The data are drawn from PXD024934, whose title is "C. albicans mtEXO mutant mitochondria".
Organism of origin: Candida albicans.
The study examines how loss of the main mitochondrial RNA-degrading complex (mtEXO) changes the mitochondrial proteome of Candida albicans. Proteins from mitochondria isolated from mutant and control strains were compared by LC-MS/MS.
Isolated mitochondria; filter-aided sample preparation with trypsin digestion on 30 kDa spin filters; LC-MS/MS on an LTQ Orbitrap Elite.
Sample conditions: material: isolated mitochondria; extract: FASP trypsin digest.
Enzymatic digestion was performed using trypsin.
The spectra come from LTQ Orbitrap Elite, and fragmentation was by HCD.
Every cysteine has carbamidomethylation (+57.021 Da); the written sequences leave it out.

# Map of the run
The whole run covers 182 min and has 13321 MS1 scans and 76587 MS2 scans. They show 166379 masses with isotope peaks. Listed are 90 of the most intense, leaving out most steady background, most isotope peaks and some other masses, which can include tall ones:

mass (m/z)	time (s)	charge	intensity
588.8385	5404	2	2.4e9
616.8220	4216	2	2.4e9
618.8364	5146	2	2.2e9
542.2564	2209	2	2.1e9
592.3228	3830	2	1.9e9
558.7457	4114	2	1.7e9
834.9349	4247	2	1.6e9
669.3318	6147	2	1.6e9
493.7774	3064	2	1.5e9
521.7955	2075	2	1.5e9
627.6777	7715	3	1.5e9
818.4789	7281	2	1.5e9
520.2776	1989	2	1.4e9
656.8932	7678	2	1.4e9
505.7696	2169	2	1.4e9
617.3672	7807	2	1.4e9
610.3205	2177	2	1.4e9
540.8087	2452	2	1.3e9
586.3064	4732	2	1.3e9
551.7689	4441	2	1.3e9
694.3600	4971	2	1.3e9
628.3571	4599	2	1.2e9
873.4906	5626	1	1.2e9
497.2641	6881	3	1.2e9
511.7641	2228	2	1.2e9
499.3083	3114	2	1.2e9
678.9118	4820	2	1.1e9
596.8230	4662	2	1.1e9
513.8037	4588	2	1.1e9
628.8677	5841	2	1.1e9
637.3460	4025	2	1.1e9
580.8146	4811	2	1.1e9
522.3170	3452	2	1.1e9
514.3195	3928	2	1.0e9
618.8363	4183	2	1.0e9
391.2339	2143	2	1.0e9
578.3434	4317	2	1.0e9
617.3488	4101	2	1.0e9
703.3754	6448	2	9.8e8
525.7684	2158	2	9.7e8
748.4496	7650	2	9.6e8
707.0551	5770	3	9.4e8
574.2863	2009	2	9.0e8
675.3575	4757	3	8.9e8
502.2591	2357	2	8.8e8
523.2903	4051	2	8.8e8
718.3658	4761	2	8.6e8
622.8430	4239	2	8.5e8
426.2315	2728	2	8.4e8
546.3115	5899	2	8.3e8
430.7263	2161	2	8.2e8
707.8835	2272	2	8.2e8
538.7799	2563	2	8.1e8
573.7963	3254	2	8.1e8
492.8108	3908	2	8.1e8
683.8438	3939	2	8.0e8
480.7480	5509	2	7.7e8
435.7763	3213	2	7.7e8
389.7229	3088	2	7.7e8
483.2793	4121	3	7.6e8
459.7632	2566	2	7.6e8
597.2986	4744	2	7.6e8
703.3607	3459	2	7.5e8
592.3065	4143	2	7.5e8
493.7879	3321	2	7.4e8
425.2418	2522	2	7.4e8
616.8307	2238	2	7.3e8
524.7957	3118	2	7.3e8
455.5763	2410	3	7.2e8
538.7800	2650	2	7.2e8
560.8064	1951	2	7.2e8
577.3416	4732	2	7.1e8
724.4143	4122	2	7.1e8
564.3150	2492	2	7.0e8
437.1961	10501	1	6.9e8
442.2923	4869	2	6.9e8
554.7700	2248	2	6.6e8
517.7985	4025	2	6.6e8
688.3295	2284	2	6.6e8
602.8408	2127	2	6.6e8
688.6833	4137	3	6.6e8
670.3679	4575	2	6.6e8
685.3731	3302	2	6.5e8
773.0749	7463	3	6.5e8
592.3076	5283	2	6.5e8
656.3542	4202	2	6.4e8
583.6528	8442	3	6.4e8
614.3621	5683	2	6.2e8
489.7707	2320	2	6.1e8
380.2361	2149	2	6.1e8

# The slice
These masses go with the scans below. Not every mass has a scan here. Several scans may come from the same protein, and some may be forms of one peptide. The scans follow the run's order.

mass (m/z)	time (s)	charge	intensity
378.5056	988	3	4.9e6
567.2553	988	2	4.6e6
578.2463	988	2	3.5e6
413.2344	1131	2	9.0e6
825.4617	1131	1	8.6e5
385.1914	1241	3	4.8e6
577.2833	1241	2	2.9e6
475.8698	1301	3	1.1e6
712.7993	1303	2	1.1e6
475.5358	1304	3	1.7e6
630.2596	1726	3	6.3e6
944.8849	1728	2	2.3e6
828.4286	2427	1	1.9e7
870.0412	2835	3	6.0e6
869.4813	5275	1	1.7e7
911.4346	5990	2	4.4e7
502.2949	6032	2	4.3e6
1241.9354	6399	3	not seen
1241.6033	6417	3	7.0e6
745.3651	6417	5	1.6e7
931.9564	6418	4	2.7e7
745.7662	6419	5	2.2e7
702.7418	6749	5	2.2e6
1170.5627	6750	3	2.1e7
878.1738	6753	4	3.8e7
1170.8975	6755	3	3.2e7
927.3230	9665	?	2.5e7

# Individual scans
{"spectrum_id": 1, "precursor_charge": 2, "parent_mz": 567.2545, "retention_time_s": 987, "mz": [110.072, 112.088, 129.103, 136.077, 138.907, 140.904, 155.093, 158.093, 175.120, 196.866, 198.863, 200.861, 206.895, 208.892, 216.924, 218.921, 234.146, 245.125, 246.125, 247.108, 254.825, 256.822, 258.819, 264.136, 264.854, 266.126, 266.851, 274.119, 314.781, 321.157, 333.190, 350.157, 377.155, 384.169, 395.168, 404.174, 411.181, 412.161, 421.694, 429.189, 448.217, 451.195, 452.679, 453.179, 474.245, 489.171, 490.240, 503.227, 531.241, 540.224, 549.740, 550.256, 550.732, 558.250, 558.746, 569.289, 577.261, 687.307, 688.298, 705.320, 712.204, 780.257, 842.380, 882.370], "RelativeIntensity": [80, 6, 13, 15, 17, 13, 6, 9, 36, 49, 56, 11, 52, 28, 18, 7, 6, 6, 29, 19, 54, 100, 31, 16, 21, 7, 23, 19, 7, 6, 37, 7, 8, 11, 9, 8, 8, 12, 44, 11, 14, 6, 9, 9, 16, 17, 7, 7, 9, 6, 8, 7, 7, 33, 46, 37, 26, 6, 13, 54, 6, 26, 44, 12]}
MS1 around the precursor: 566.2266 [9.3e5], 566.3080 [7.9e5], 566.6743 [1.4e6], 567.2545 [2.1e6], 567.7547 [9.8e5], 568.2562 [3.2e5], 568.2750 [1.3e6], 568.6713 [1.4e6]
Matched peaks: 110.07: H immonium; 112.09: R-NH3 immonium; 136.08: Y immonium; 158.09: y(1)-NH3; 175.12: y(1); 245.13: y(2)-NH3; 264.14: a(2); 266.13: internal HQ; 274.12: b(2)-H2O; 333.19: y(3); 395.17: internal HQE; 411.18: b(3)-H2O; 412.16: b(3)-NH3; 421.69: y(7)²⁺; 429.19: b(3); 448.22: y(4); 503.23: y(8)²⁺; 540.22: b(4)-NH3; 558.25: parent-H2O²⁺; 558.75: parent-NH3²⁺; 577.26: y(5); 687.31: y(6)-H2O; 688.30: y(6)-NH3; 705.32: y(6); 842.38: y(7)
Top hit: QYHQEDASR
Confidence: 0.99
Next best: nothing close

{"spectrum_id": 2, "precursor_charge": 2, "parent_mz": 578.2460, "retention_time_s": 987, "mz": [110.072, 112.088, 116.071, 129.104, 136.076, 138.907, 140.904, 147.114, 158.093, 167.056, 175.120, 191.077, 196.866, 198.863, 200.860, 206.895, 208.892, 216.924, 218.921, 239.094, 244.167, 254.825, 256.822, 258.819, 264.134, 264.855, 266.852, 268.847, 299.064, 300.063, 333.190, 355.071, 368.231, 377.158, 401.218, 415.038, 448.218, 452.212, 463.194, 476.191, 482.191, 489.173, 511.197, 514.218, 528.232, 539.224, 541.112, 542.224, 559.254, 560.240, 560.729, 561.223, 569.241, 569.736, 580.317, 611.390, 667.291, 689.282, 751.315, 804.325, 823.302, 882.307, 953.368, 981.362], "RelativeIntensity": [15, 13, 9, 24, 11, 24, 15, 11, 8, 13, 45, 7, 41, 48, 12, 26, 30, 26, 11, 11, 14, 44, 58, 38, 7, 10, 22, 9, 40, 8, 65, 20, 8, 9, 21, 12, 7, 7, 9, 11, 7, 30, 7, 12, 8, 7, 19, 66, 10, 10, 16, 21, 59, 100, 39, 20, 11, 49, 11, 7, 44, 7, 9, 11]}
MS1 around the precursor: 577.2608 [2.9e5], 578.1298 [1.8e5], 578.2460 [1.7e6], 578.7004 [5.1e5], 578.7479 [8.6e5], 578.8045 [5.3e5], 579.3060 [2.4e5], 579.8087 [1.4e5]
Relative to scan 1, this peptide measures about 21.98 Da heavier. Shared peaks include that scan's y(1), y(3) and y(4). Moved by the same mass, divided by the ion's charge: scan 1's y(8)²⁺ to 514.22.
Matched peaks: 110.07: H immonium; 112.09: R-NH3 immonium; 136.08: Y immonium; 158.09: y(1)-NH3; 175.12: y(1); 264.13: a(2); 333.19: y(3); 448.22: y(4); 514.22: y(8)²⁺; 569.24: parent-H2O²⁺; 569.74: parent-NH3²⁺; 823.30: b(6)
Top hit: QYHQEDASR + a sodium ion in place of a proton (+21.982 Da) (site open)
Confidence: 0.90
Next best: nothing close

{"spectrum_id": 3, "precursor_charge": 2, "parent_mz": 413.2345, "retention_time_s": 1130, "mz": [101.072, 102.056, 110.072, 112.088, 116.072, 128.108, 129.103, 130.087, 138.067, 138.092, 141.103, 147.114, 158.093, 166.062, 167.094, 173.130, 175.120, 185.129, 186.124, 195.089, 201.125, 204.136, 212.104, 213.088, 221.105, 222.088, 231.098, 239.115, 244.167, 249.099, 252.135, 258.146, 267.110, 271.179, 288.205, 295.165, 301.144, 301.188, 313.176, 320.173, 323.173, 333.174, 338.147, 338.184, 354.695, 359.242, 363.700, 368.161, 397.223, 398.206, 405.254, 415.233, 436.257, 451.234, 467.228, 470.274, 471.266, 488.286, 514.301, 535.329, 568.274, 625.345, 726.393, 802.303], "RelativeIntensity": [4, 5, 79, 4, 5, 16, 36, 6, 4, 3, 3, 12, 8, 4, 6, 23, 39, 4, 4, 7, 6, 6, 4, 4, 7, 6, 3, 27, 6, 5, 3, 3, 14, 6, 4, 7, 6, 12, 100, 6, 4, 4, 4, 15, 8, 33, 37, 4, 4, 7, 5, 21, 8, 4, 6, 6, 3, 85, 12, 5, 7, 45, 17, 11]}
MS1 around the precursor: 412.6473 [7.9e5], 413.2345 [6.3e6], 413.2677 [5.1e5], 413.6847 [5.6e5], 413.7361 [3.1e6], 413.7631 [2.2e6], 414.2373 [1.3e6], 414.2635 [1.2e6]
Matched peaks: 102.06: E immonium; 110.07: H immonium; 112.09: R-NH3 immonium; 158.09: y(1)-NH3; 173.13: a(2); 175.12: y(1); 185.13: internal AL; 201.13: b(2); 221.11: internal TH-H2O; 239.12: internal TH; 249.10: internal HE-H2O; 267.11: internal HE; 271.18: y(2)-NH3; 288.21: y(2); 313.18: y(5)²⁺; 320.17: b(3)-H2O; 338.15: internal HEA; 338.18: b(3); 354.70: y(6)-H2O²⁺; 359.24: y(3); 363.70: y(6)²⁺; 368.16: internal THE; 451.23: internal HEAL; 467.23: b(4); 470.27: y(4)-H2O; 488.29: y(4); 625.35: y(5); 726.39: y(6)
Top hit: VTHEALR
Confidence: 0.99
Next best: nothing close

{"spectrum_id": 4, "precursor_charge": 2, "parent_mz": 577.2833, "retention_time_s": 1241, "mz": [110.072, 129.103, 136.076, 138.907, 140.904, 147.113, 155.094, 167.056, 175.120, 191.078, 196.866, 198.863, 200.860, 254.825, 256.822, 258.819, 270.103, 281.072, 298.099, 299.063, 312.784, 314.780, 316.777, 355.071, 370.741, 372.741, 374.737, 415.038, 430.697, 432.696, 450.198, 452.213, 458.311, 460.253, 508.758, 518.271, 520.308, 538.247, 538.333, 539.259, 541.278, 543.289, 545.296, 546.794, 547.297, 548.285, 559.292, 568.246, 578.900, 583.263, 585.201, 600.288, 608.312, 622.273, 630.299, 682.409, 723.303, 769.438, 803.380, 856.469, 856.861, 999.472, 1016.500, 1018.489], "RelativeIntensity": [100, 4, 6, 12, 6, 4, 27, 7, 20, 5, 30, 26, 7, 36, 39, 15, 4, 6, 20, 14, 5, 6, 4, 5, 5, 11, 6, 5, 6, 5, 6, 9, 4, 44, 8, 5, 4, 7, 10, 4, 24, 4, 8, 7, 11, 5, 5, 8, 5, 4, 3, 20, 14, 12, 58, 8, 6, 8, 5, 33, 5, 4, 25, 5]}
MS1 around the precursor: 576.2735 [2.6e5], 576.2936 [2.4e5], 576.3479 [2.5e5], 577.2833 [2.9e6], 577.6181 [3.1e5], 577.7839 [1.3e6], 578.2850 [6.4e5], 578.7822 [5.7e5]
Matched peaks: 110.07: H immonium; 175.12: y(1); 270.10: a(2); 298.10: b(2); 458.31: y(4); 508.76: y(9)²⁺; 682.41: y(6); 769.44: y(7); 856.47: y(8); 999.47: y(9)-NH3; 1016.50: y(9)
Top hit: HCSSHSGLIR
Confidence: 0.99
Next best: nothing close

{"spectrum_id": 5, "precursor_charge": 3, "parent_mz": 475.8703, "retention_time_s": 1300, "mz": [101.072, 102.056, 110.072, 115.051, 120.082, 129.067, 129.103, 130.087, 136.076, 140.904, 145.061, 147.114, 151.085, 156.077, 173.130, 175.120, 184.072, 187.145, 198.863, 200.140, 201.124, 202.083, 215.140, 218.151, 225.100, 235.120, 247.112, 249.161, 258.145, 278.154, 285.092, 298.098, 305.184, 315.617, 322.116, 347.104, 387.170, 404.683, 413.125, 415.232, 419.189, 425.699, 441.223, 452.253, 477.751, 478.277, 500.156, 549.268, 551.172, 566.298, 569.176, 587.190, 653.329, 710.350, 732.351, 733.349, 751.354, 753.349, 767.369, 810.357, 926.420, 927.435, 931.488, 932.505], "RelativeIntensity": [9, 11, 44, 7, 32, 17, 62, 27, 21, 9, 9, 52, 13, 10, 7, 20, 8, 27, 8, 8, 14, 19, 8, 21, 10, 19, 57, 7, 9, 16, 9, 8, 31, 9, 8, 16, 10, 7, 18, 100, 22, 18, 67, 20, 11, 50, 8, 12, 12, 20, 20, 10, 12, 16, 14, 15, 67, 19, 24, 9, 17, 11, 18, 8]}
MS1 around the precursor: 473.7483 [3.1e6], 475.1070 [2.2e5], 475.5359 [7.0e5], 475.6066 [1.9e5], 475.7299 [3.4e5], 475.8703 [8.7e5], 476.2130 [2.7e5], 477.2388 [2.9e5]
Matched peaks: 110.07: H immonium; 120.08: F immonium; 129.10: y(1)-H2O; 130.09: y(1)-NH3; 147.11: y(1); 184.07: internal GGS-H2O; 200.14: y(2)-H2O; 201.12: y(2)-NH3; 202.08: internal GGS; 218.15: y(2); 285.09: b(5)-H2O²⁺; 305.18: y(3); 413.13: b(3); 452.25: y(4); 500.16: b(4); 549.27: y(5)-NH3; 566.30: y(5); 569.18: b(5)-H2O; 587.19: b(5); 653.33: y(6); 710.35: y(7); 767.37: y(8)
Top hit: DCHSSAGGSNFSAK as its M+1 isotope
Confidence: 0.99
Next best: nothing close

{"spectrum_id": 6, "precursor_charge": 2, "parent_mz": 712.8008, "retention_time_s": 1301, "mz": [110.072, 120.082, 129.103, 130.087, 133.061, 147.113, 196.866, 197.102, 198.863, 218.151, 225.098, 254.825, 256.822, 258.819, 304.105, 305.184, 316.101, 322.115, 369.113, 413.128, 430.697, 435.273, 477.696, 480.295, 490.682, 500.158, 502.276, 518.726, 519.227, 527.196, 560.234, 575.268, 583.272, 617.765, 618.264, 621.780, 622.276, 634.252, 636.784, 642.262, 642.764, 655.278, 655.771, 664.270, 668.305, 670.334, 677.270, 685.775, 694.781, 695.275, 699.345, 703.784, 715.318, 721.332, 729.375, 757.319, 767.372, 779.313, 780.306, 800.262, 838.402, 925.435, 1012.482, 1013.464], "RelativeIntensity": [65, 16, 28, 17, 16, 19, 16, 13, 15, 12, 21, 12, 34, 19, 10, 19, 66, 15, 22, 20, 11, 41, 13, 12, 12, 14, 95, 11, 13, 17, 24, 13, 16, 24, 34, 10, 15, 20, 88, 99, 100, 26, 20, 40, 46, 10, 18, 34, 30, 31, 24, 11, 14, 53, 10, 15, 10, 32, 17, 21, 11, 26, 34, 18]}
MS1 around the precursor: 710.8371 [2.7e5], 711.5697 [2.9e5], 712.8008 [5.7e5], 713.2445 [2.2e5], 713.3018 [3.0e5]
Matched peaks: 110.07: H immonium; 120.08: F immonium; 129.10: y(1)-H2O; 130.09: y(1)-NH3; 147.11: y(1); 218.15: y(2); 305.18: y(3); 413.13: b(3); 500.16: b(4); 575.27: y(12)²⁺; 655.28: y(13)²⁺; 703.78: parent-H2O²⁺; 767.37: y(8); 838.40: y(9); 925.44: y(10); 1012.48: y(11)
Top hit: DCHSSAGGSNFSAK
Confidence: 0.99
Next best: nothing close

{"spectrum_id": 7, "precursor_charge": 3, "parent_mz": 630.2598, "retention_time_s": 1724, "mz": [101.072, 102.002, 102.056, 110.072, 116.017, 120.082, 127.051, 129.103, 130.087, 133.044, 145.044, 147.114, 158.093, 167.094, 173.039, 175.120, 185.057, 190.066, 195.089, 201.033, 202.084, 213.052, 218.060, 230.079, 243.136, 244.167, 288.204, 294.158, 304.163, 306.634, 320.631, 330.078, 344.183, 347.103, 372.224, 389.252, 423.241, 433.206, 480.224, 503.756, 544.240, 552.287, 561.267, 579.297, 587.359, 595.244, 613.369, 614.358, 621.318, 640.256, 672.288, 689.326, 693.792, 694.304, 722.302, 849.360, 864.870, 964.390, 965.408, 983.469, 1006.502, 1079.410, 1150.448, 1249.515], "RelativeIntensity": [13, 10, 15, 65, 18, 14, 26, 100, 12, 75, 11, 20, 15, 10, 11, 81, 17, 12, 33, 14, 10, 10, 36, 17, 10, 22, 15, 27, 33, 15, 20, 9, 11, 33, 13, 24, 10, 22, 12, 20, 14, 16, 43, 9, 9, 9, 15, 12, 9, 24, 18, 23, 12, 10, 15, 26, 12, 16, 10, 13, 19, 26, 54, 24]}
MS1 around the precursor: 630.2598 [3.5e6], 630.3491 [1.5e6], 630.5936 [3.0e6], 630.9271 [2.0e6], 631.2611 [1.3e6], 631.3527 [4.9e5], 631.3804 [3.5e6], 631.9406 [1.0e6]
Matched peaks: 101.07: Q immonium; 102.06: E immonium; 110.07: H immonium; 133.04: a(1); 158.09: y(1)-NH3; 167.09: internal GH-CO; 175.12: y(1); 190.07: a(2); 195.09: internal GH; 218.06: b(2); 294.16: internal VGH; 304.16: y(2); 320.63: b(6)²⁺; 347.10: b(3); 433.21: y(3); 544.24: y(4)-NH3; 561.27: y(4); 640.26: b(6); 689.33: y(5); 693.79: y(11)²⁺; 722.30: y(12)²⁺; 849.36: y(6); 864.87: y(15)²⁺; 964.39: y(7); 1079.41: y(8); 1150.45: y(9); 1249.52: y(10)
Top hit: CGEVGHVADDCQQEER
Confidence: 0.99
Next best: nothing close

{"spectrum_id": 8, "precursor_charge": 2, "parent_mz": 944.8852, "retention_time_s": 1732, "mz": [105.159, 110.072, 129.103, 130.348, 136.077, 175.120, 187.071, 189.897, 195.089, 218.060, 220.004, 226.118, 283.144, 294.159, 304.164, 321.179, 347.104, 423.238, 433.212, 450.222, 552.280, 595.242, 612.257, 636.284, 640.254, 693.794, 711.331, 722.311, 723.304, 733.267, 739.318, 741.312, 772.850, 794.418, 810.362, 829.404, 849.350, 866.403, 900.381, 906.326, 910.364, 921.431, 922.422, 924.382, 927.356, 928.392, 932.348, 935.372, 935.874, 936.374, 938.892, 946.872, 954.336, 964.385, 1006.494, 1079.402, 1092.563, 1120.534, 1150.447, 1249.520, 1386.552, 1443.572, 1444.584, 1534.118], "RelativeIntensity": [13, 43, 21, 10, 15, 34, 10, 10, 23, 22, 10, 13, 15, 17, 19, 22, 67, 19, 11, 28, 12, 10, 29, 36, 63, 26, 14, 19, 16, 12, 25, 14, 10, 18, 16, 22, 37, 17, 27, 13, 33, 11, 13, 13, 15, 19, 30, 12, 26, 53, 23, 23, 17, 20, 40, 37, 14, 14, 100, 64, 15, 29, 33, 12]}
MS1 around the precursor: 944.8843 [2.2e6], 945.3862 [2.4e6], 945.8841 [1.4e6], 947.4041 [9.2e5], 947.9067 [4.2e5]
Same neutral mass as scan 7, in a different charge state and at about the same time. The peaks in common include that scan's y(3), y(6), y(7), y(8), y(9), y(10), y(11)²⁺ and y(12)²⁺.
Matched peaks: 110.07: H immonium; 175.12: y(1); 187.07: internal GE; 195.09: internal GH; 218.06: b(2); 294.16: internal VGH; 304.16: y(2); 347.10: b(3); 433.21: y(3); 612.26: a(6); 640.25: b(6); 693.79: y(11)²⁺; 711.33: a(7); 722.31: y(12)²⁺; 739.32: b(7); 810.36: b(8); 849.35: y(6); 935.87: parent-H2O²⁺; 936.37: parent-NH3²⁺; 964.39: y(7); 1079.40: y(8); 1150.45: y(9); 1249.52: y(10)
Top hit: CGEVGHVADDCQQEER
Confidence: 0.99
Next best: nothing close

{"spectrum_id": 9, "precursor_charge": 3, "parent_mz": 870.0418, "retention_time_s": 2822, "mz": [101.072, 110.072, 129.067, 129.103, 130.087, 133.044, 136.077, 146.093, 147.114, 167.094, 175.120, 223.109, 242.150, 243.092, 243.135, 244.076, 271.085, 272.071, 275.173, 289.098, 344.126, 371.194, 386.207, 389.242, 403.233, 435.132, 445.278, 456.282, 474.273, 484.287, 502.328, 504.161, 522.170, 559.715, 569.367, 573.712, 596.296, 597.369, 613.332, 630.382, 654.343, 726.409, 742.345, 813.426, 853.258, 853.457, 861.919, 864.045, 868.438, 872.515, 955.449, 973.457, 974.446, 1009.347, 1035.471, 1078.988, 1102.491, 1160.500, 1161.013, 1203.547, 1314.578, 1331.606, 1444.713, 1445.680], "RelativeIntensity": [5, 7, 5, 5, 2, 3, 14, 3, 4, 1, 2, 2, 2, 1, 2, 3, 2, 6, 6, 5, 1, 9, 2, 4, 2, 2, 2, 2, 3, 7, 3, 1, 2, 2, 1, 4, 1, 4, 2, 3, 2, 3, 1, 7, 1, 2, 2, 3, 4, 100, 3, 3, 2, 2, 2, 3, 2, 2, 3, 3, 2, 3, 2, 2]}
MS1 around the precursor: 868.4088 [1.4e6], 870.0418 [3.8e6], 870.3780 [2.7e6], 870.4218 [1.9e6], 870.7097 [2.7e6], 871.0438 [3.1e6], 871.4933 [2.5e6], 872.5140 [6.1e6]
Matched peaks: 101.07: a(1); 110.07: H immonium; 129.10: y(1)-H2O; 130.09: y(1)-NH3; 133.04: C(cam) immonium; 136.08: Y immonium; 147.11: y(1); 271.09: b(2)-H2O; 272.07: b(2)-NH3; 275.17: y(3); 289.10: b(2); 386.21: y(4)-NH3; 403.23: y(4); 435.13: b(3)-NH3; 474.27: y(5); 522.17: b(4)-NH3; 573.71: b(10)-H2O²⁺; 813.43: y(8); 853.26: b(7)-H2O; 864.05: parent-H2O³⁺; 955.45: y(18)²⁺; 973.46: y(9); 1009.35: b(9)-H2O; 1035.47: y(19)²⁺; 1078.99: y(20)²⁺; 1102.49: y(10); 1160.50: y(21)²⁺; 1203.55: y(11); 1314.58: y(12)-NH3; 1331.61: y(12)
Top hit: QCYSCGDVGHIQTECPNQAQGAK
Confidence: 0.99
Next best: nothing close

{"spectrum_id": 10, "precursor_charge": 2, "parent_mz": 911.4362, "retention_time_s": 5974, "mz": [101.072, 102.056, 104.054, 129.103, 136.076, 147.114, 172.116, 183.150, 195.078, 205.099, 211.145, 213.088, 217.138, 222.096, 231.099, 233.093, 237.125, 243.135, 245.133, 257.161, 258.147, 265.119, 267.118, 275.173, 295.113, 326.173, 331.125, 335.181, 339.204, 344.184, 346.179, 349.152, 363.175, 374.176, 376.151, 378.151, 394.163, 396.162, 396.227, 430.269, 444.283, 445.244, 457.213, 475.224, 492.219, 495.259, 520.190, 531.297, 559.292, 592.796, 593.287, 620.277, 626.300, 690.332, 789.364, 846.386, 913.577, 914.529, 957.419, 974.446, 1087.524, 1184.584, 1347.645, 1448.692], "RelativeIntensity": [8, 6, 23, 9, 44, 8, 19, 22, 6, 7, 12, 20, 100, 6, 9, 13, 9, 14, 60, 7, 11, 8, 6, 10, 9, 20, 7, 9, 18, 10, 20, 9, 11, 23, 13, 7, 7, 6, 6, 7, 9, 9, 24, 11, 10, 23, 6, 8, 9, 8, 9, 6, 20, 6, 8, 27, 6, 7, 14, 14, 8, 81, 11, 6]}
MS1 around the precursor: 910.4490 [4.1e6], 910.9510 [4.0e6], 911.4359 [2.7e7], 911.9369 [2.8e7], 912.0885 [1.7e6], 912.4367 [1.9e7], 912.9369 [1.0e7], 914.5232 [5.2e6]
Matched peaks: 101.07: Q immonium; 102.06: E immonium; 104.05: M immonium; 129.10: y(1)-H2O; 136.08: Y immonium; 147.11: y(1); 183.15: internal PI-CO; 211.15: internal PI; 213.09: internal ET-H2O; 217.14: a(2); 231.10: internal ET; 237.13: internal TY-CO; 243.14: internal LE; 245.13: b(2); 257.16: y(2)-H2O; 258.15: y(2)-NH3; 265.12: internal TY; 267.12: internal YM-CO; 275.17: y(2); 295.11: internal YM; 326.17: internal LET-H2O; 339.20: internal PIQ; 344.18: internal LET; 346.18: a(3); 349.15: internal QGY; 374.18: b(3); 376.15: internal ETY-H2O; 394.16: internal ETY; 396.23: internal PIQG; 457.21: b(4)-H2O; 475.22: b(4); 495.26: y(4); 559.29: internal PIQGY; 592.80: y(10)²⁺; 620.28: b(5)-H2O; 626.30: y(5); 690.33: internal PIQGYM; 789.36: y(6); 846.39: y(7); 957.42: y(8)-NH3; 974.45: y(8); 1087.52: y(9); 1184.58: y(10); 1347.65: y(11); 1448.69: y(12)
Top hit: MLETYPIQGYMGYQK
Confidence: 0.99
Next best: nothing close

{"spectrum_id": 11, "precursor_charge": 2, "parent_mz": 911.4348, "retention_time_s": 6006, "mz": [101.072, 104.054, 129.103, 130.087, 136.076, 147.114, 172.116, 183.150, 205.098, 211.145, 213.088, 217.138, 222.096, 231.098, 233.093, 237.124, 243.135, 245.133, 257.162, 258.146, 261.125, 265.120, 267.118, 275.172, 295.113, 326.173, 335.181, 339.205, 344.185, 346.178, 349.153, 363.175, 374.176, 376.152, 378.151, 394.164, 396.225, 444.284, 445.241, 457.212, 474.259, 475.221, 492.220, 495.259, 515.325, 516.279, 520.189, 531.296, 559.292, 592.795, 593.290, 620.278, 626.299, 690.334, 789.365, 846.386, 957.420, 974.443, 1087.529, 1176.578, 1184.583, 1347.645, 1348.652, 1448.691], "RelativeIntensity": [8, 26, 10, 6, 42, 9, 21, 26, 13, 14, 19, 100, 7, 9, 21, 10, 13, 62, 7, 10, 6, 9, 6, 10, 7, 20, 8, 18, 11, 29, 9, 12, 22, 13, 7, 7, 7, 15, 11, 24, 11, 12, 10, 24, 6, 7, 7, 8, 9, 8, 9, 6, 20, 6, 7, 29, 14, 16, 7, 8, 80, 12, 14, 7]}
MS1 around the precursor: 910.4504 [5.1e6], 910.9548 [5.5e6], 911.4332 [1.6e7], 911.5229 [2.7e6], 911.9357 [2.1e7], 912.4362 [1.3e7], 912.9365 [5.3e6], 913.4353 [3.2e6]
The same precursor as scan 10. Recurring here: scan 10's y(6), y(7), y(8), y(9), y(10), y(10)²⁺, y(11) and y(12).
Matched peaks: 101.07: Q immonium; 104.05: M immonium; 129.10: y(1)-H2O; 130.09: y(1)-NH3; 136.08: Y immonium; 147.11: y(1); 183.15: internal PI-CO; 211.15: internal PI; 213.09: internal ET-H2O; 217.14: a(2); 231.10: internal ET; 237.12: internal TY-CO; 243.14: internal LE; 245.13: b(2); 257.16: y(2)-H2O; 258.15: y(2)-NH3; 261.13: internal YP; 265.12: internal TY; 267.12: internal YM-CO; 275.17: y(2); 295.11: internal YM; 326.17: internal LET-H2O; 339.21: internal PIQ; 344.19: internal LET; 346.18: a(3); 349.15: internal QGY; 374.18: b(3); 376.15: internal ETY-H2O; 394.16: internal ETY; 396.23: internal PIQG; 457.21: b(4)-H2O; 475.22: b(4); 495.26: y(4); 559.29: internal PIQGY; 592.80: y(10)²⁺; 620.28: b(5)-H2O; 626.30: y(5); 690.33: internal PIQGYM; 789.37: y(6); 846.39: y(7); 957.42: y(8)-NH3; 974.44: y(8); 1087.53: y(9); 1184.58: y(10); 1347.65: y(11); 1348.65: y(11) isotope; 1448.69: y(12)
Top hit: MLETYPIQGYMGYQK
Confidence: 0.99
Next best: nothing close

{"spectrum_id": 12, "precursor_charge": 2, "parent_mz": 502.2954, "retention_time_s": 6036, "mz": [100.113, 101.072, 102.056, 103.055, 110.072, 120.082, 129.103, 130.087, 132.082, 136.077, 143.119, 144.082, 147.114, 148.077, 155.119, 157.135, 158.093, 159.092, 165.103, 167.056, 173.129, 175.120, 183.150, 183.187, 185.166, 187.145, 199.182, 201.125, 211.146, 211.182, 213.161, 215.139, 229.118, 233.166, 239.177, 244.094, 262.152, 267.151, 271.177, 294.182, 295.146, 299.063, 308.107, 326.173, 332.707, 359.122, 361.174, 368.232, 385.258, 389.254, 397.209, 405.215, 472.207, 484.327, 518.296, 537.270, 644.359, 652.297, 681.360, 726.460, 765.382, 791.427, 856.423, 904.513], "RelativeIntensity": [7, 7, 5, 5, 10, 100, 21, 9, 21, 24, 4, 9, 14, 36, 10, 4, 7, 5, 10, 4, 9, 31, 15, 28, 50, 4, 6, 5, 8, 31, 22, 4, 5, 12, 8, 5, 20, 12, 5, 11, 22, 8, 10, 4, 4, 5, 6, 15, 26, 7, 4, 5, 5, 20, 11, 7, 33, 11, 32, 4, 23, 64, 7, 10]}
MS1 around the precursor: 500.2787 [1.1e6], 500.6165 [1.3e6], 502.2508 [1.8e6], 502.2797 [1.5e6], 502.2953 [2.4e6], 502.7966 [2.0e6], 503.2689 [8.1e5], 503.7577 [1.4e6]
Matched peaks: 120.08: F immonium; 158.09: y(1)-NH3; 175.12: y(1); 183.15: internal PL-CO; 185.17: a(2); 211.15: internal PL; 213.16: b(2); 271.18: y(2)-NH3; 308.11: internal FC; 368.23: y(3)-NH3; 385.26: y(3); 484.33: y(4); 644.36: y(5); 791.43: y(6); 904.51: y(7)
Top hit: VLFCVPLR
Confidence: 0.99
Next best: nothing close

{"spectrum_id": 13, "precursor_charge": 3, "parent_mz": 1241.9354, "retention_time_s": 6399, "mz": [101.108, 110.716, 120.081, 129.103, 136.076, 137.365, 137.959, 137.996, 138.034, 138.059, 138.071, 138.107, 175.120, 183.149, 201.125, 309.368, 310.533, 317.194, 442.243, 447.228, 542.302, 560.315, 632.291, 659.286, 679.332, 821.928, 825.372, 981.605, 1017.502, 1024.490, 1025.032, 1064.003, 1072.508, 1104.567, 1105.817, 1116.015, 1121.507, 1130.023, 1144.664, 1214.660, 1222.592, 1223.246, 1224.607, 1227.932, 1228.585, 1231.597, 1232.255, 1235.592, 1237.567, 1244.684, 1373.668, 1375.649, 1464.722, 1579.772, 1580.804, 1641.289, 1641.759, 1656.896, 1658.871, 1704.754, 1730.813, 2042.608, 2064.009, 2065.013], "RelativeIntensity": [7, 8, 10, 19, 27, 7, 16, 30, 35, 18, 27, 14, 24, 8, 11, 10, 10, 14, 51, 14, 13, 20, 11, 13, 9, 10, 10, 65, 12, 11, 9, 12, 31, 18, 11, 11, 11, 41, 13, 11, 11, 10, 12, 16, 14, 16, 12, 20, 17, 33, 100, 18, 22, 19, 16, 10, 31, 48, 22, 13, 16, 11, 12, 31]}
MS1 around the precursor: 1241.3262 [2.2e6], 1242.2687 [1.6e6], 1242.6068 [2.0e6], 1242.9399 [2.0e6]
Matched peaks: 120.08: F immonium; 136.08: Y immonium; 175.12: y(1); 317.19: y(3); 442.24: b(4); 1064.00: b(18)-NH3²⁺; 1072.51: b(18)²⁺; 1121.51: b(19)-NH3²⁺; 1130.02: b(19)²⁺; 1222.59: y(31)³⁺; 1235.59: parent-H2O³⁺; 1464.72: y(13); 1579.77: y(14); 1641.29: y(28)²⁺; 1730.81: b(30)-NH3²⁺
Top hit: GRLDSYENHQRPELVSFDDISYNNLSQVEAAR as its M+1 isotope
Confidence: 0.60
Next best: nothing close

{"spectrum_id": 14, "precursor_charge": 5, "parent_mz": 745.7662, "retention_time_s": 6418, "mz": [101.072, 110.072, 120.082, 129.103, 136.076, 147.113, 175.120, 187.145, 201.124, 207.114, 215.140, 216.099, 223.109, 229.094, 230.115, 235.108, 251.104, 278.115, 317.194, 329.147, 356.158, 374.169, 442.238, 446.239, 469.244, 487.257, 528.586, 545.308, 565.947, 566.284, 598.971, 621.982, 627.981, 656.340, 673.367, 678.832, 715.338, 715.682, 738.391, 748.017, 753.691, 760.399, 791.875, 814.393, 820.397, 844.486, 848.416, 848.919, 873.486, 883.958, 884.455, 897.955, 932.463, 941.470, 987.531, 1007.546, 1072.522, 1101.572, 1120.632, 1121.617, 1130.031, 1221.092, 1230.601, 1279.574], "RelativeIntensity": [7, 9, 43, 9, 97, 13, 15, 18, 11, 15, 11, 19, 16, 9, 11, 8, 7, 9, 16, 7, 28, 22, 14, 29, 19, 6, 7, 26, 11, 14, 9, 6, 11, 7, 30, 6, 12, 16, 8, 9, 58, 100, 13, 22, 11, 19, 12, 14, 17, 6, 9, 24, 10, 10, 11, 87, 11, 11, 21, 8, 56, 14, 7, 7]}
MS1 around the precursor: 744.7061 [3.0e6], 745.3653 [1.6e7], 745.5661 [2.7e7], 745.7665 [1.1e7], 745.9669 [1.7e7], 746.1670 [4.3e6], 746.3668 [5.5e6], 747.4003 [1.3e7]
Matched peaks: 101.07: Q immonium; 110.07: H immonium; 120.08: F immonium; 136.08: Y immonium; 175.12: y(1); 201.12: internal IS; 207.11: internal SF-CO; 216.10: internal SQ; 223.11: internal SY-CO; 229.09: internal NN; 235.11: internal SF; 251.10: internal SY; 278.12: internal YN; 317.19: y(3); 442.24: b(4); 446.24: y(4); 545.31: y(5); 565.95: b(14)³⁺; 566.28: b(14)³⁺ isotope; 598.97: b(15)³⁺; 627.98: b(16)³⁺; 656.34: y(6)-NH3; 673.37: y(6); 678.83: b(11)²⁺; 753.69: b(19)³⁺; 760.40: y(7); 791.88: b(13)²⁺; 820.40: b(21)³⁺; 848.42: b(14)²⁺; 848.92: b(14)²⁺ isotope; 873.49: y(8); 884.46: y(23)³⁺; 897.96: b(15)²⁺; 932.46: b(16)-H2O²⁺; 941.47: b(16)²⁺; 987.53: y(9); 1072.52: b(18)²⁺; 1101.57: y(10); 1130.03: b(19)²⁺; 1221.09: b(21)-H2O²⁺
Top hit: GRLDSYENHQRPELVSFDDISYNNLSQVEAAR as its M+2 isotope
Confidence: 0.98
Next best: nothing close

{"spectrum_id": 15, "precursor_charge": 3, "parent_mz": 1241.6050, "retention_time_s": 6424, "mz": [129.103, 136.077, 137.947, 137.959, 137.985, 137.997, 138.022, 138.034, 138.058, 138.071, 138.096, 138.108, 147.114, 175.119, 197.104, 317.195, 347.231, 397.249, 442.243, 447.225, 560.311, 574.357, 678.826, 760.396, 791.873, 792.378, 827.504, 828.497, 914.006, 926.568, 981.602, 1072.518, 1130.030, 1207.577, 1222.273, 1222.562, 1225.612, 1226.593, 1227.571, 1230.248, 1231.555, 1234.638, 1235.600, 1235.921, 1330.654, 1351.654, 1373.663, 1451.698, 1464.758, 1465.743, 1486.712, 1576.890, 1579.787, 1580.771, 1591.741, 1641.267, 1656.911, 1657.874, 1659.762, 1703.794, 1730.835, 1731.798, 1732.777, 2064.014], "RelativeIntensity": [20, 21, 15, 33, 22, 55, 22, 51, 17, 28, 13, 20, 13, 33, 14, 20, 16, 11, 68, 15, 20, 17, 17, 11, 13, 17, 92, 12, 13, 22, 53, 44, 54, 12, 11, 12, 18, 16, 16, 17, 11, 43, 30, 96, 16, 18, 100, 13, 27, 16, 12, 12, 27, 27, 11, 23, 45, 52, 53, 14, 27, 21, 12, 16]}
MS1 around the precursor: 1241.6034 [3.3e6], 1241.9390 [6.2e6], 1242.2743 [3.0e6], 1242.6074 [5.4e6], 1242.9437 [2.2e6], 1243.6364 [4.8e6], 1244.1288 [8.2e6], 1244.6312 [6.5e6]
Matched peaks: 136.08: Y immonium; 175.12: y(1); 197.10: b(2)-NH3; 317.20: y(3); 442.24: b(4); 678.83: b(11)²⁺; 760.40: y(7); 791.87: b(13)²⁺; 792.38: b(13)²⁺ isotope; 1072.52: b(18)²⁺; 1130.03: b(19)²⁺; 1235.60: parent-H2O³⁺; 1235.92: parent-NH3³⁺; 1351.65: y(12); 1451.70: y(25)²⁺; 1464.76: y(13); 1579.79: y(14); 1641.27: y(28)²⁺; 1703.79: b(29)²⁺; 1730.84: b(30)-NH3²⁺
Top hit: GRLDSYENHQRPELVSFDDISYNNLSQVEAAR
Confidence: 0.90
Next best: nothing close

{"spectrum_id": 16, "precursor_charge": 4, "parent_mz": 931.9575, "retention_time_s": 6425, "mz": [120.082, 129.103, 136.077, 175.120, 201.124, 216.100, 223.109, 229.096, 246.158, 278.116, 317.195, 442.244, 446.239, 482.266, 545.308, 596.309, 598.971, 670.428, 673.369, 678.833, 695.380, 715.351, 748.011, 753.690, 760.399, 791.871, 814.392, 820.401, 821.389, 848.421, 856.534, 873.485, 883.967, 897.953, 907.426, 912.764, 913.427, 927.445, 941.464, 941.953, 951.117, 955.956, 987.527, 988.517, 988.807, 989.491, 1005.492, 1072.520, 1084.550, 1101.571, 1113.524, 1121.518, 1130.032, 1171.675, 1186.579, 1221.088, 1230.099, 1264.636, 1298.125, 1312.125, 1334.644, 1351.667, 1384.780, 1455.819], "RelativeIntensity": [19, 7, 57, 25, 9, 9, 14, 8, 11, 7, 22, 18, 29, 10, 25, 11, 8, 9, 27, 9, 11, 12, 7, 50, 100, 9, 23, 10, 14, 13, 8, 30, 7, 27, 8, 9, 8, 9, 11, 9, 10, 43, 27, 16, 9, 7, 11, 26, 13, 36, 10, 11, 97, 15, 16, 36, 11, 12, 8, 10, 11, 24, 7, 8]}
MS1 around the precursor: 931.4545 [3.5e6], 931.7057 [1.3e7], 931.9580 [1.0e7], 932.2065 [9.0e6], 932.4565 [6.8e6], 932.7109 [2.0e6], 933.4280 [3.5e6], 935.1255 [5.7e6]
Matched peaks: 120.08: F immonium; 136.08: Y immonium; 175.12: y(1); 201.12: internal IS; 216.10: internal SQ; 229.10: internal NN; 246.16: y(2); 278.12: internal YN; 317.20: y(3); 442.24: b(4); 446.24: y(4); 545.31: y(5); 598.97: b(15)³⁺; 673.37: y(6); 678.83: b(11)²⁺; 715.35: b(18)³⁺; 753.69: b(19)³⁺; 760.40: y(7); 791.87: b(13)²⁺; 820.40: b(21)³⁺; 821.39: b(7); 848.42: b(14)²⁺; 873.49: y(8); 897.95: b(15)²⁺; 912.76: b(23)³⁺; 941.46: b(16)²⁺; 955.96: y(17)-H2O²⁺; 987.53: y(9); 1005.49: y(18)-H2O²⁺; 1072.52: b(18)²⁺; 1084.55: y(10)-NH3; 1101.57: y(10); 1121.52: b(19)-NH3²⁺; 1130.03: b(19)²⁺; 1186.58: b(20)²⁺; 1221.09: b(21)-H2O²⁺; 1230.10: b(21)²⁺; 1264.64: y(11); 1334.64: y(12)-NH3; 1351.67: y(12)
Top hit: GRLDSYENHQRPELVSFDDISYNNLSQVEAAR as its M+2 isotope
Confidence: 0.99
Next best: nothing close

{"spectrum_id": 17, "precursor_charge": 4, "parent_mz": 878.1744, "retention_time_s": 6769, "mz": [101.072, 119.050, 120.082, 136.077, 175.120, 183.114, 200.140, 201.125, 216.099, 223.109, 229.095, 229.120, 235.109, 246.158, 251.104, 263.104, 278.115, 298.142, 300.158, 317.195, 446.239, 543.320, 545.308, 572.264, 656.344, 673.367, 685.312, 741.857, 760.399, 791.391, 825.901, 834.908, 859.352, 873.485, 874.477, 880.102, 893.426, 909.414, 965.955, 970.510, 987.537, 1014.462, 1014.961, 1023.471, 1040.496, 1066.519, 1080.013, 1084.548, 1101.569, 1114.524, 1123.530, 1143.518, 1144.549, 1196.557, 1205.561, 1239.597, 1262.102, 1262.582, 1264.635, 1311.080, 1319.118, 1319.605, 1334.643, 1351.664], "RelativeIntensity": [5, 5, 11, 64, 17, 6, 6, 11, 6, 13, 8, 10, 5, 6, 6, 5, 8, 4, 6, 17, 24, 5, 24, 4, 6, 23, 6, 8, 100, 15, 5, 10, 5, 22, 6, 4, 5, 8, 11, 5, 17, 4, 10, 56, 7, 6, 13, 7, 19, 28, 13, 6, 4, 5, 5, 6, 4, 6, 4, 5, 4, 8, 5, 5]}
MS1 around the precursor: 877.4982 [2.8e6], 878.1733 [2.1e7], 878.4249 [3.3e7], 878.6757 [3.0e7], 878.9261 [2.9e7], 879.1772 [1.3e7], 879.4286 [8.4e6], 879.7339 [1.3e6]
Against scan 15, this peptide measures about 213.12 Da lighter. Shared peaks include scan 15's y(1), y(3), y(7) and y(12). Moved by the same mass, divided by the ion's charge: scan 15's b(4) to 229.12 (b(2) here), b(11)²⁺ to 572.26 (b(9)²⁺ here), b(13)²⁺ to 685.31 (b(11)²⁺ here), b(18)²⁺ to 965.96 (b(16)²⁺ here), b(19)²⁺ to 1023.47 (b(17)²⁺ here).
Matched peaks: 101.07: Q immonium; 120.08: F immonium; 136.08: Y immonium; 175.12: y(1); 201.13: a(2); 216.10: internal SQ; 223.11: internal SY-CO; 229.10: internal NN; 229.12: b(2); 235.11: internal SF; 246.16: y(2); 251.10: internal SY; 263.10: internal FD; 278.12: internal YN; 298.14: b(3)-H2O; 300.16: internal VEA; 317.20: y(3); 446.24: y(4); 545.31: y(5); 572.26: b(9)²⁺; 656.34: y(6)-NH3; 673.37: y(6); 685.31: b(11)²⁺; 741.86: b(12)²⁺; 760.40: y(7); 791.39: b(13)²⁺; 825.90: b(14)-H2O²⁺; 834.91: b(14)²⁺; 873.49: y(8); 965.96: b(16)²⁺; 970.51: y(9)-NH3; 987.54: y(9); 1014.46: b(17)-H2O²⁺; 1014.96: b(17)-NH3²⁺; 1023.47: b(17)²⁺; 1080.01: b(18)²⁺; 1084.55: y(10)-NH3; 1101.57: y(10); 1114.52: b(19)-H2O²⁺; 1123.53: b(19)²⁺; 1143.52: b(9); 1196.56: b(20)-NH3²⁺; 1264.64: y(11); 1334.64: y(12)-NH3; 1351.66: y(12)
Top hit: LDSYENHQRPELVSFDDISYNNLSQVEAAR
Confidence: 0.99
Next best: nothing close

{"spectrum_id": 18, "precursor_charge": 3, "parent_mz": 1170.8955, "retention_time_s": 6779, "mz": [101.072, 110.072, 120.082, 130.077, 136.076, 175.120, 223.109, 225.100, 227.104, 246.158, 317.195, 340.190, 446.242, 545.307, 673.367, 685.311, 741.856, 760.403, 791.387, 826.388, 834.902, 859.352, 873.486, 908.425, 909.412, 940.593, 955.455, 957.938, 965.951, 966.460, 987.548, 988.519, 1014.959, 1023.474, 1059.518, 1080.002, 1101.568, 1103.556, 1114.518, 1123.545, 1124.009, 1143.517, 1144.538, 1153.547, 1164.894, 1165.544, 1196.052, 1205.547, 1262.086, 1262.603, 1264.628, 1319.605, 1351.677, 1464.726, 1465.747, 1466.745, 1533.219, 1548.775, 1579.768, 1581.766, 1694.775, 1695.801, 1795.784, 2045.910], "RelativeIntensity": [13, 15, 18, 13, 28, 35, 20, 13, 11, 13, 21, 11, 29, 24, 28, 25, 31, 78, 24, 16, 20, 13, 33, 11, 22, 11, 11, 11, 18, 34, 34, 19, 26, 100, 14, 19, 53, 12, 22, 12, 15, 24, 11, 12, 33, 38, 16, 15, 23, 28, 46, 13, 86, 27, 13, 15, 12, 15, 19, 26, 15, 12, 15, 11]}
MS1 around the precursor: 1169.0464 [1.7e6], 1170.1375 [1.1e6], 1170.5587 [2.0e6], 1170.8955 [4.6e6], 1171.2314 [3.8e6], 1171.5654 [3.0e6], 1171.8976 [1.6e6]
Matched peaks: 101.07: Q immonium; 110.07: H immonium; 120.08: F immonium; 136.08: Y immonium; 175.12: y(1); 227.10: internal PE; 246.16: y(2); 317.20: y(3); 340.19: internal PEL; 446.24: y(4); 545.31: y(5); 673.37: y(6); 685.31: b(11)²⁺; 741.86: b(12)²⁺; 760.40: y(7); 791.39: b(13)²⁺; 826.39: b(14)-NH3²⁺; 834.90: b(14)²⁺; 859.35: b(7); 873.49: y(8); 908.43: b(15)²⁺; 965.95: b(16)²⁺; 966.46: b(16)²⁺ isotope; 1014.96: b(17)-NH3²⁺; 1023.47: b(17)²⁺; 1080.00: b(18)²⁺; 1101.57: y(10); 1114.52: b(19)-H2O²⁺; 1143.52: b(9); 1164.89: parent-NH3³⁺; 1196.05: b(20)-H2O²⁺; 1262.09: b(21)²⁺; 1264.63: y(11); 1351.68: y(12); 1464.73: y(13); 1579.77: y(14); 1581.77: b(13); 1694.78: y(15); 2045.91: b(17)
Top hit: LDSYENHQRPELVSFDDISYNNLSQVEAAR as its M+1 isotope
Confidence: 0.99
Next best: nothing close

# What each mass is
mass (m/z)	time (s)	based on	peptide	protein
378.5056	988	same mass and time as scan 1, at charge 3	QYHQEDASR	Uncharacterized protein (A0A1D8PRX9)
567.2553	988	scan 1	QYHQEDASR	Uncharacterized protein (A0A1D8PRX9)
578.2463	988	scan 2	QYHQEDASR plus a sodium ion in place of a proton (+21.982 Da), site not determined	Uncharacterized protein (A0A1D8PRX9)
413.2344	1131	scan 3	VTHEALR	Uncharacterized protein (A0A1D8PRX9)
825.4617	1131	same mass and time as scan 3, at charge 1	VTHEALR	Uncharacterized protein (A0A1D8PRX9)
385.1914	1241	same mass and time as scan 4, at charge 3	HCSSHSGLIR	CAALFM_CR08480CA
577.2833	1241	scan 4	HCSSHSGLIR	CAALFM_CR08480CA
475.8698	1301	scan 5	DCHSSAGGSNFSAK as its M+1 isotope	GIS2
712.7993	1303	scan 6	DCHSSAGGSNFSAK	GIS2
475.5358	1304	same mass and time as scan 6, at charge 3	DCHSSAGGSNFSAK	GIS2
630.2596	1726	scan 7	CGEVGHVADDCQQEER	GIS2
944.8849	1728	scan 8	CGEVGHVADDCQQEER	GIS2
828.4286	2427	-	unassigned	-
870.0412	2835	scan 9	QCYSCGDVGHIQTECPNQAQGAK	GIS2
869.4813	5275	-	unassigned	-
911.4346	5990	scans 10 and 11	MLETYPIQGYMGYQK	Uncharacterized protein (A0A1D8PRX9)
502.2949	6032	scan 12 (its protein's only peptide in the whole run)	VLFCVPLR	ANP1 (rests on one peptide)
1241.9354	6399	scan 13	GRLDSYENHQRPELVSFDDISYNNLSQVEAAR as its M+1 isotope (uncertain)	Uncharacterized protein (A0A1D8PRX9), if the peptide is right
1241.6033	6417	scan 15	GRLDSYENHQRPELVSFDDISYNNLSQVEAAR	Uncharacterized protein (A0A1D8PRX9)
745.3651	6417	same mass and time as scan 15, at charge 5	GRLDSYENHQRPELVSFDDISYNNLSQVEAAR	Uncharacterized protein (A0A1D8PRX9)
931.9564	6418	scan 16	GRLDSYENHQRPELVSFDDISYNNLSQVEAAR as its M+2 isotope	Uncharacterized protein (A0A1D8PRX9)
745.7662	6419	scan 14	GRLDSYENHQRPELVSFDDISYNNLSQVEAAR as its M+2 isotope	Uncharacterized protein (A0A1D8PRX9)
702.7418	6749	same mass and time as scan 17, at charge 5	LDSYENHQRPELVSFDDISYNNLSQVEAAR	Uncharacterized protein (A0A1D8PRX9)
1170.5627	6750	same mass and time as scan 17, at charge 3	LDSYENHQRPELVSFDDISYNNLSQVEAAR	Uncharacterized protein (A0A1D8PRX9)
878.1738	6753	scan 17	LDSYENHQRPELVSFDDISYNNLSQVEAAR	Uncharacterized protein (A0A1D8PRX9)
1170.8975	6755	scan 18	LDSYENHQRPELVSFDDISYNNLSQVEAAR as its M+1 isotope	Uncharacterized protein (A0A1D8PRX9)
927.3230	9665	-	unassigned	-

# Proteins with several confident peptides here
- Scans 1, 2, 3, 10, 11, 14, 15, 16, 17 and 18: 5 peptides of Uncharacterized protein (CAALFM_CR01300WA, A0A1D8PRX9). These scans cover residues 2-33, 49-55, 59-67 and 79-93 of its 98 residues. Scan 13 may belong here too.
- Scans 5, 6, 7, 8 and 9: 3 peptides of mRNA-binding translational activator (GIS2, Q59YJ9). These scans cover residues 12-27, 52-74 and 145-158 of its 175 residues.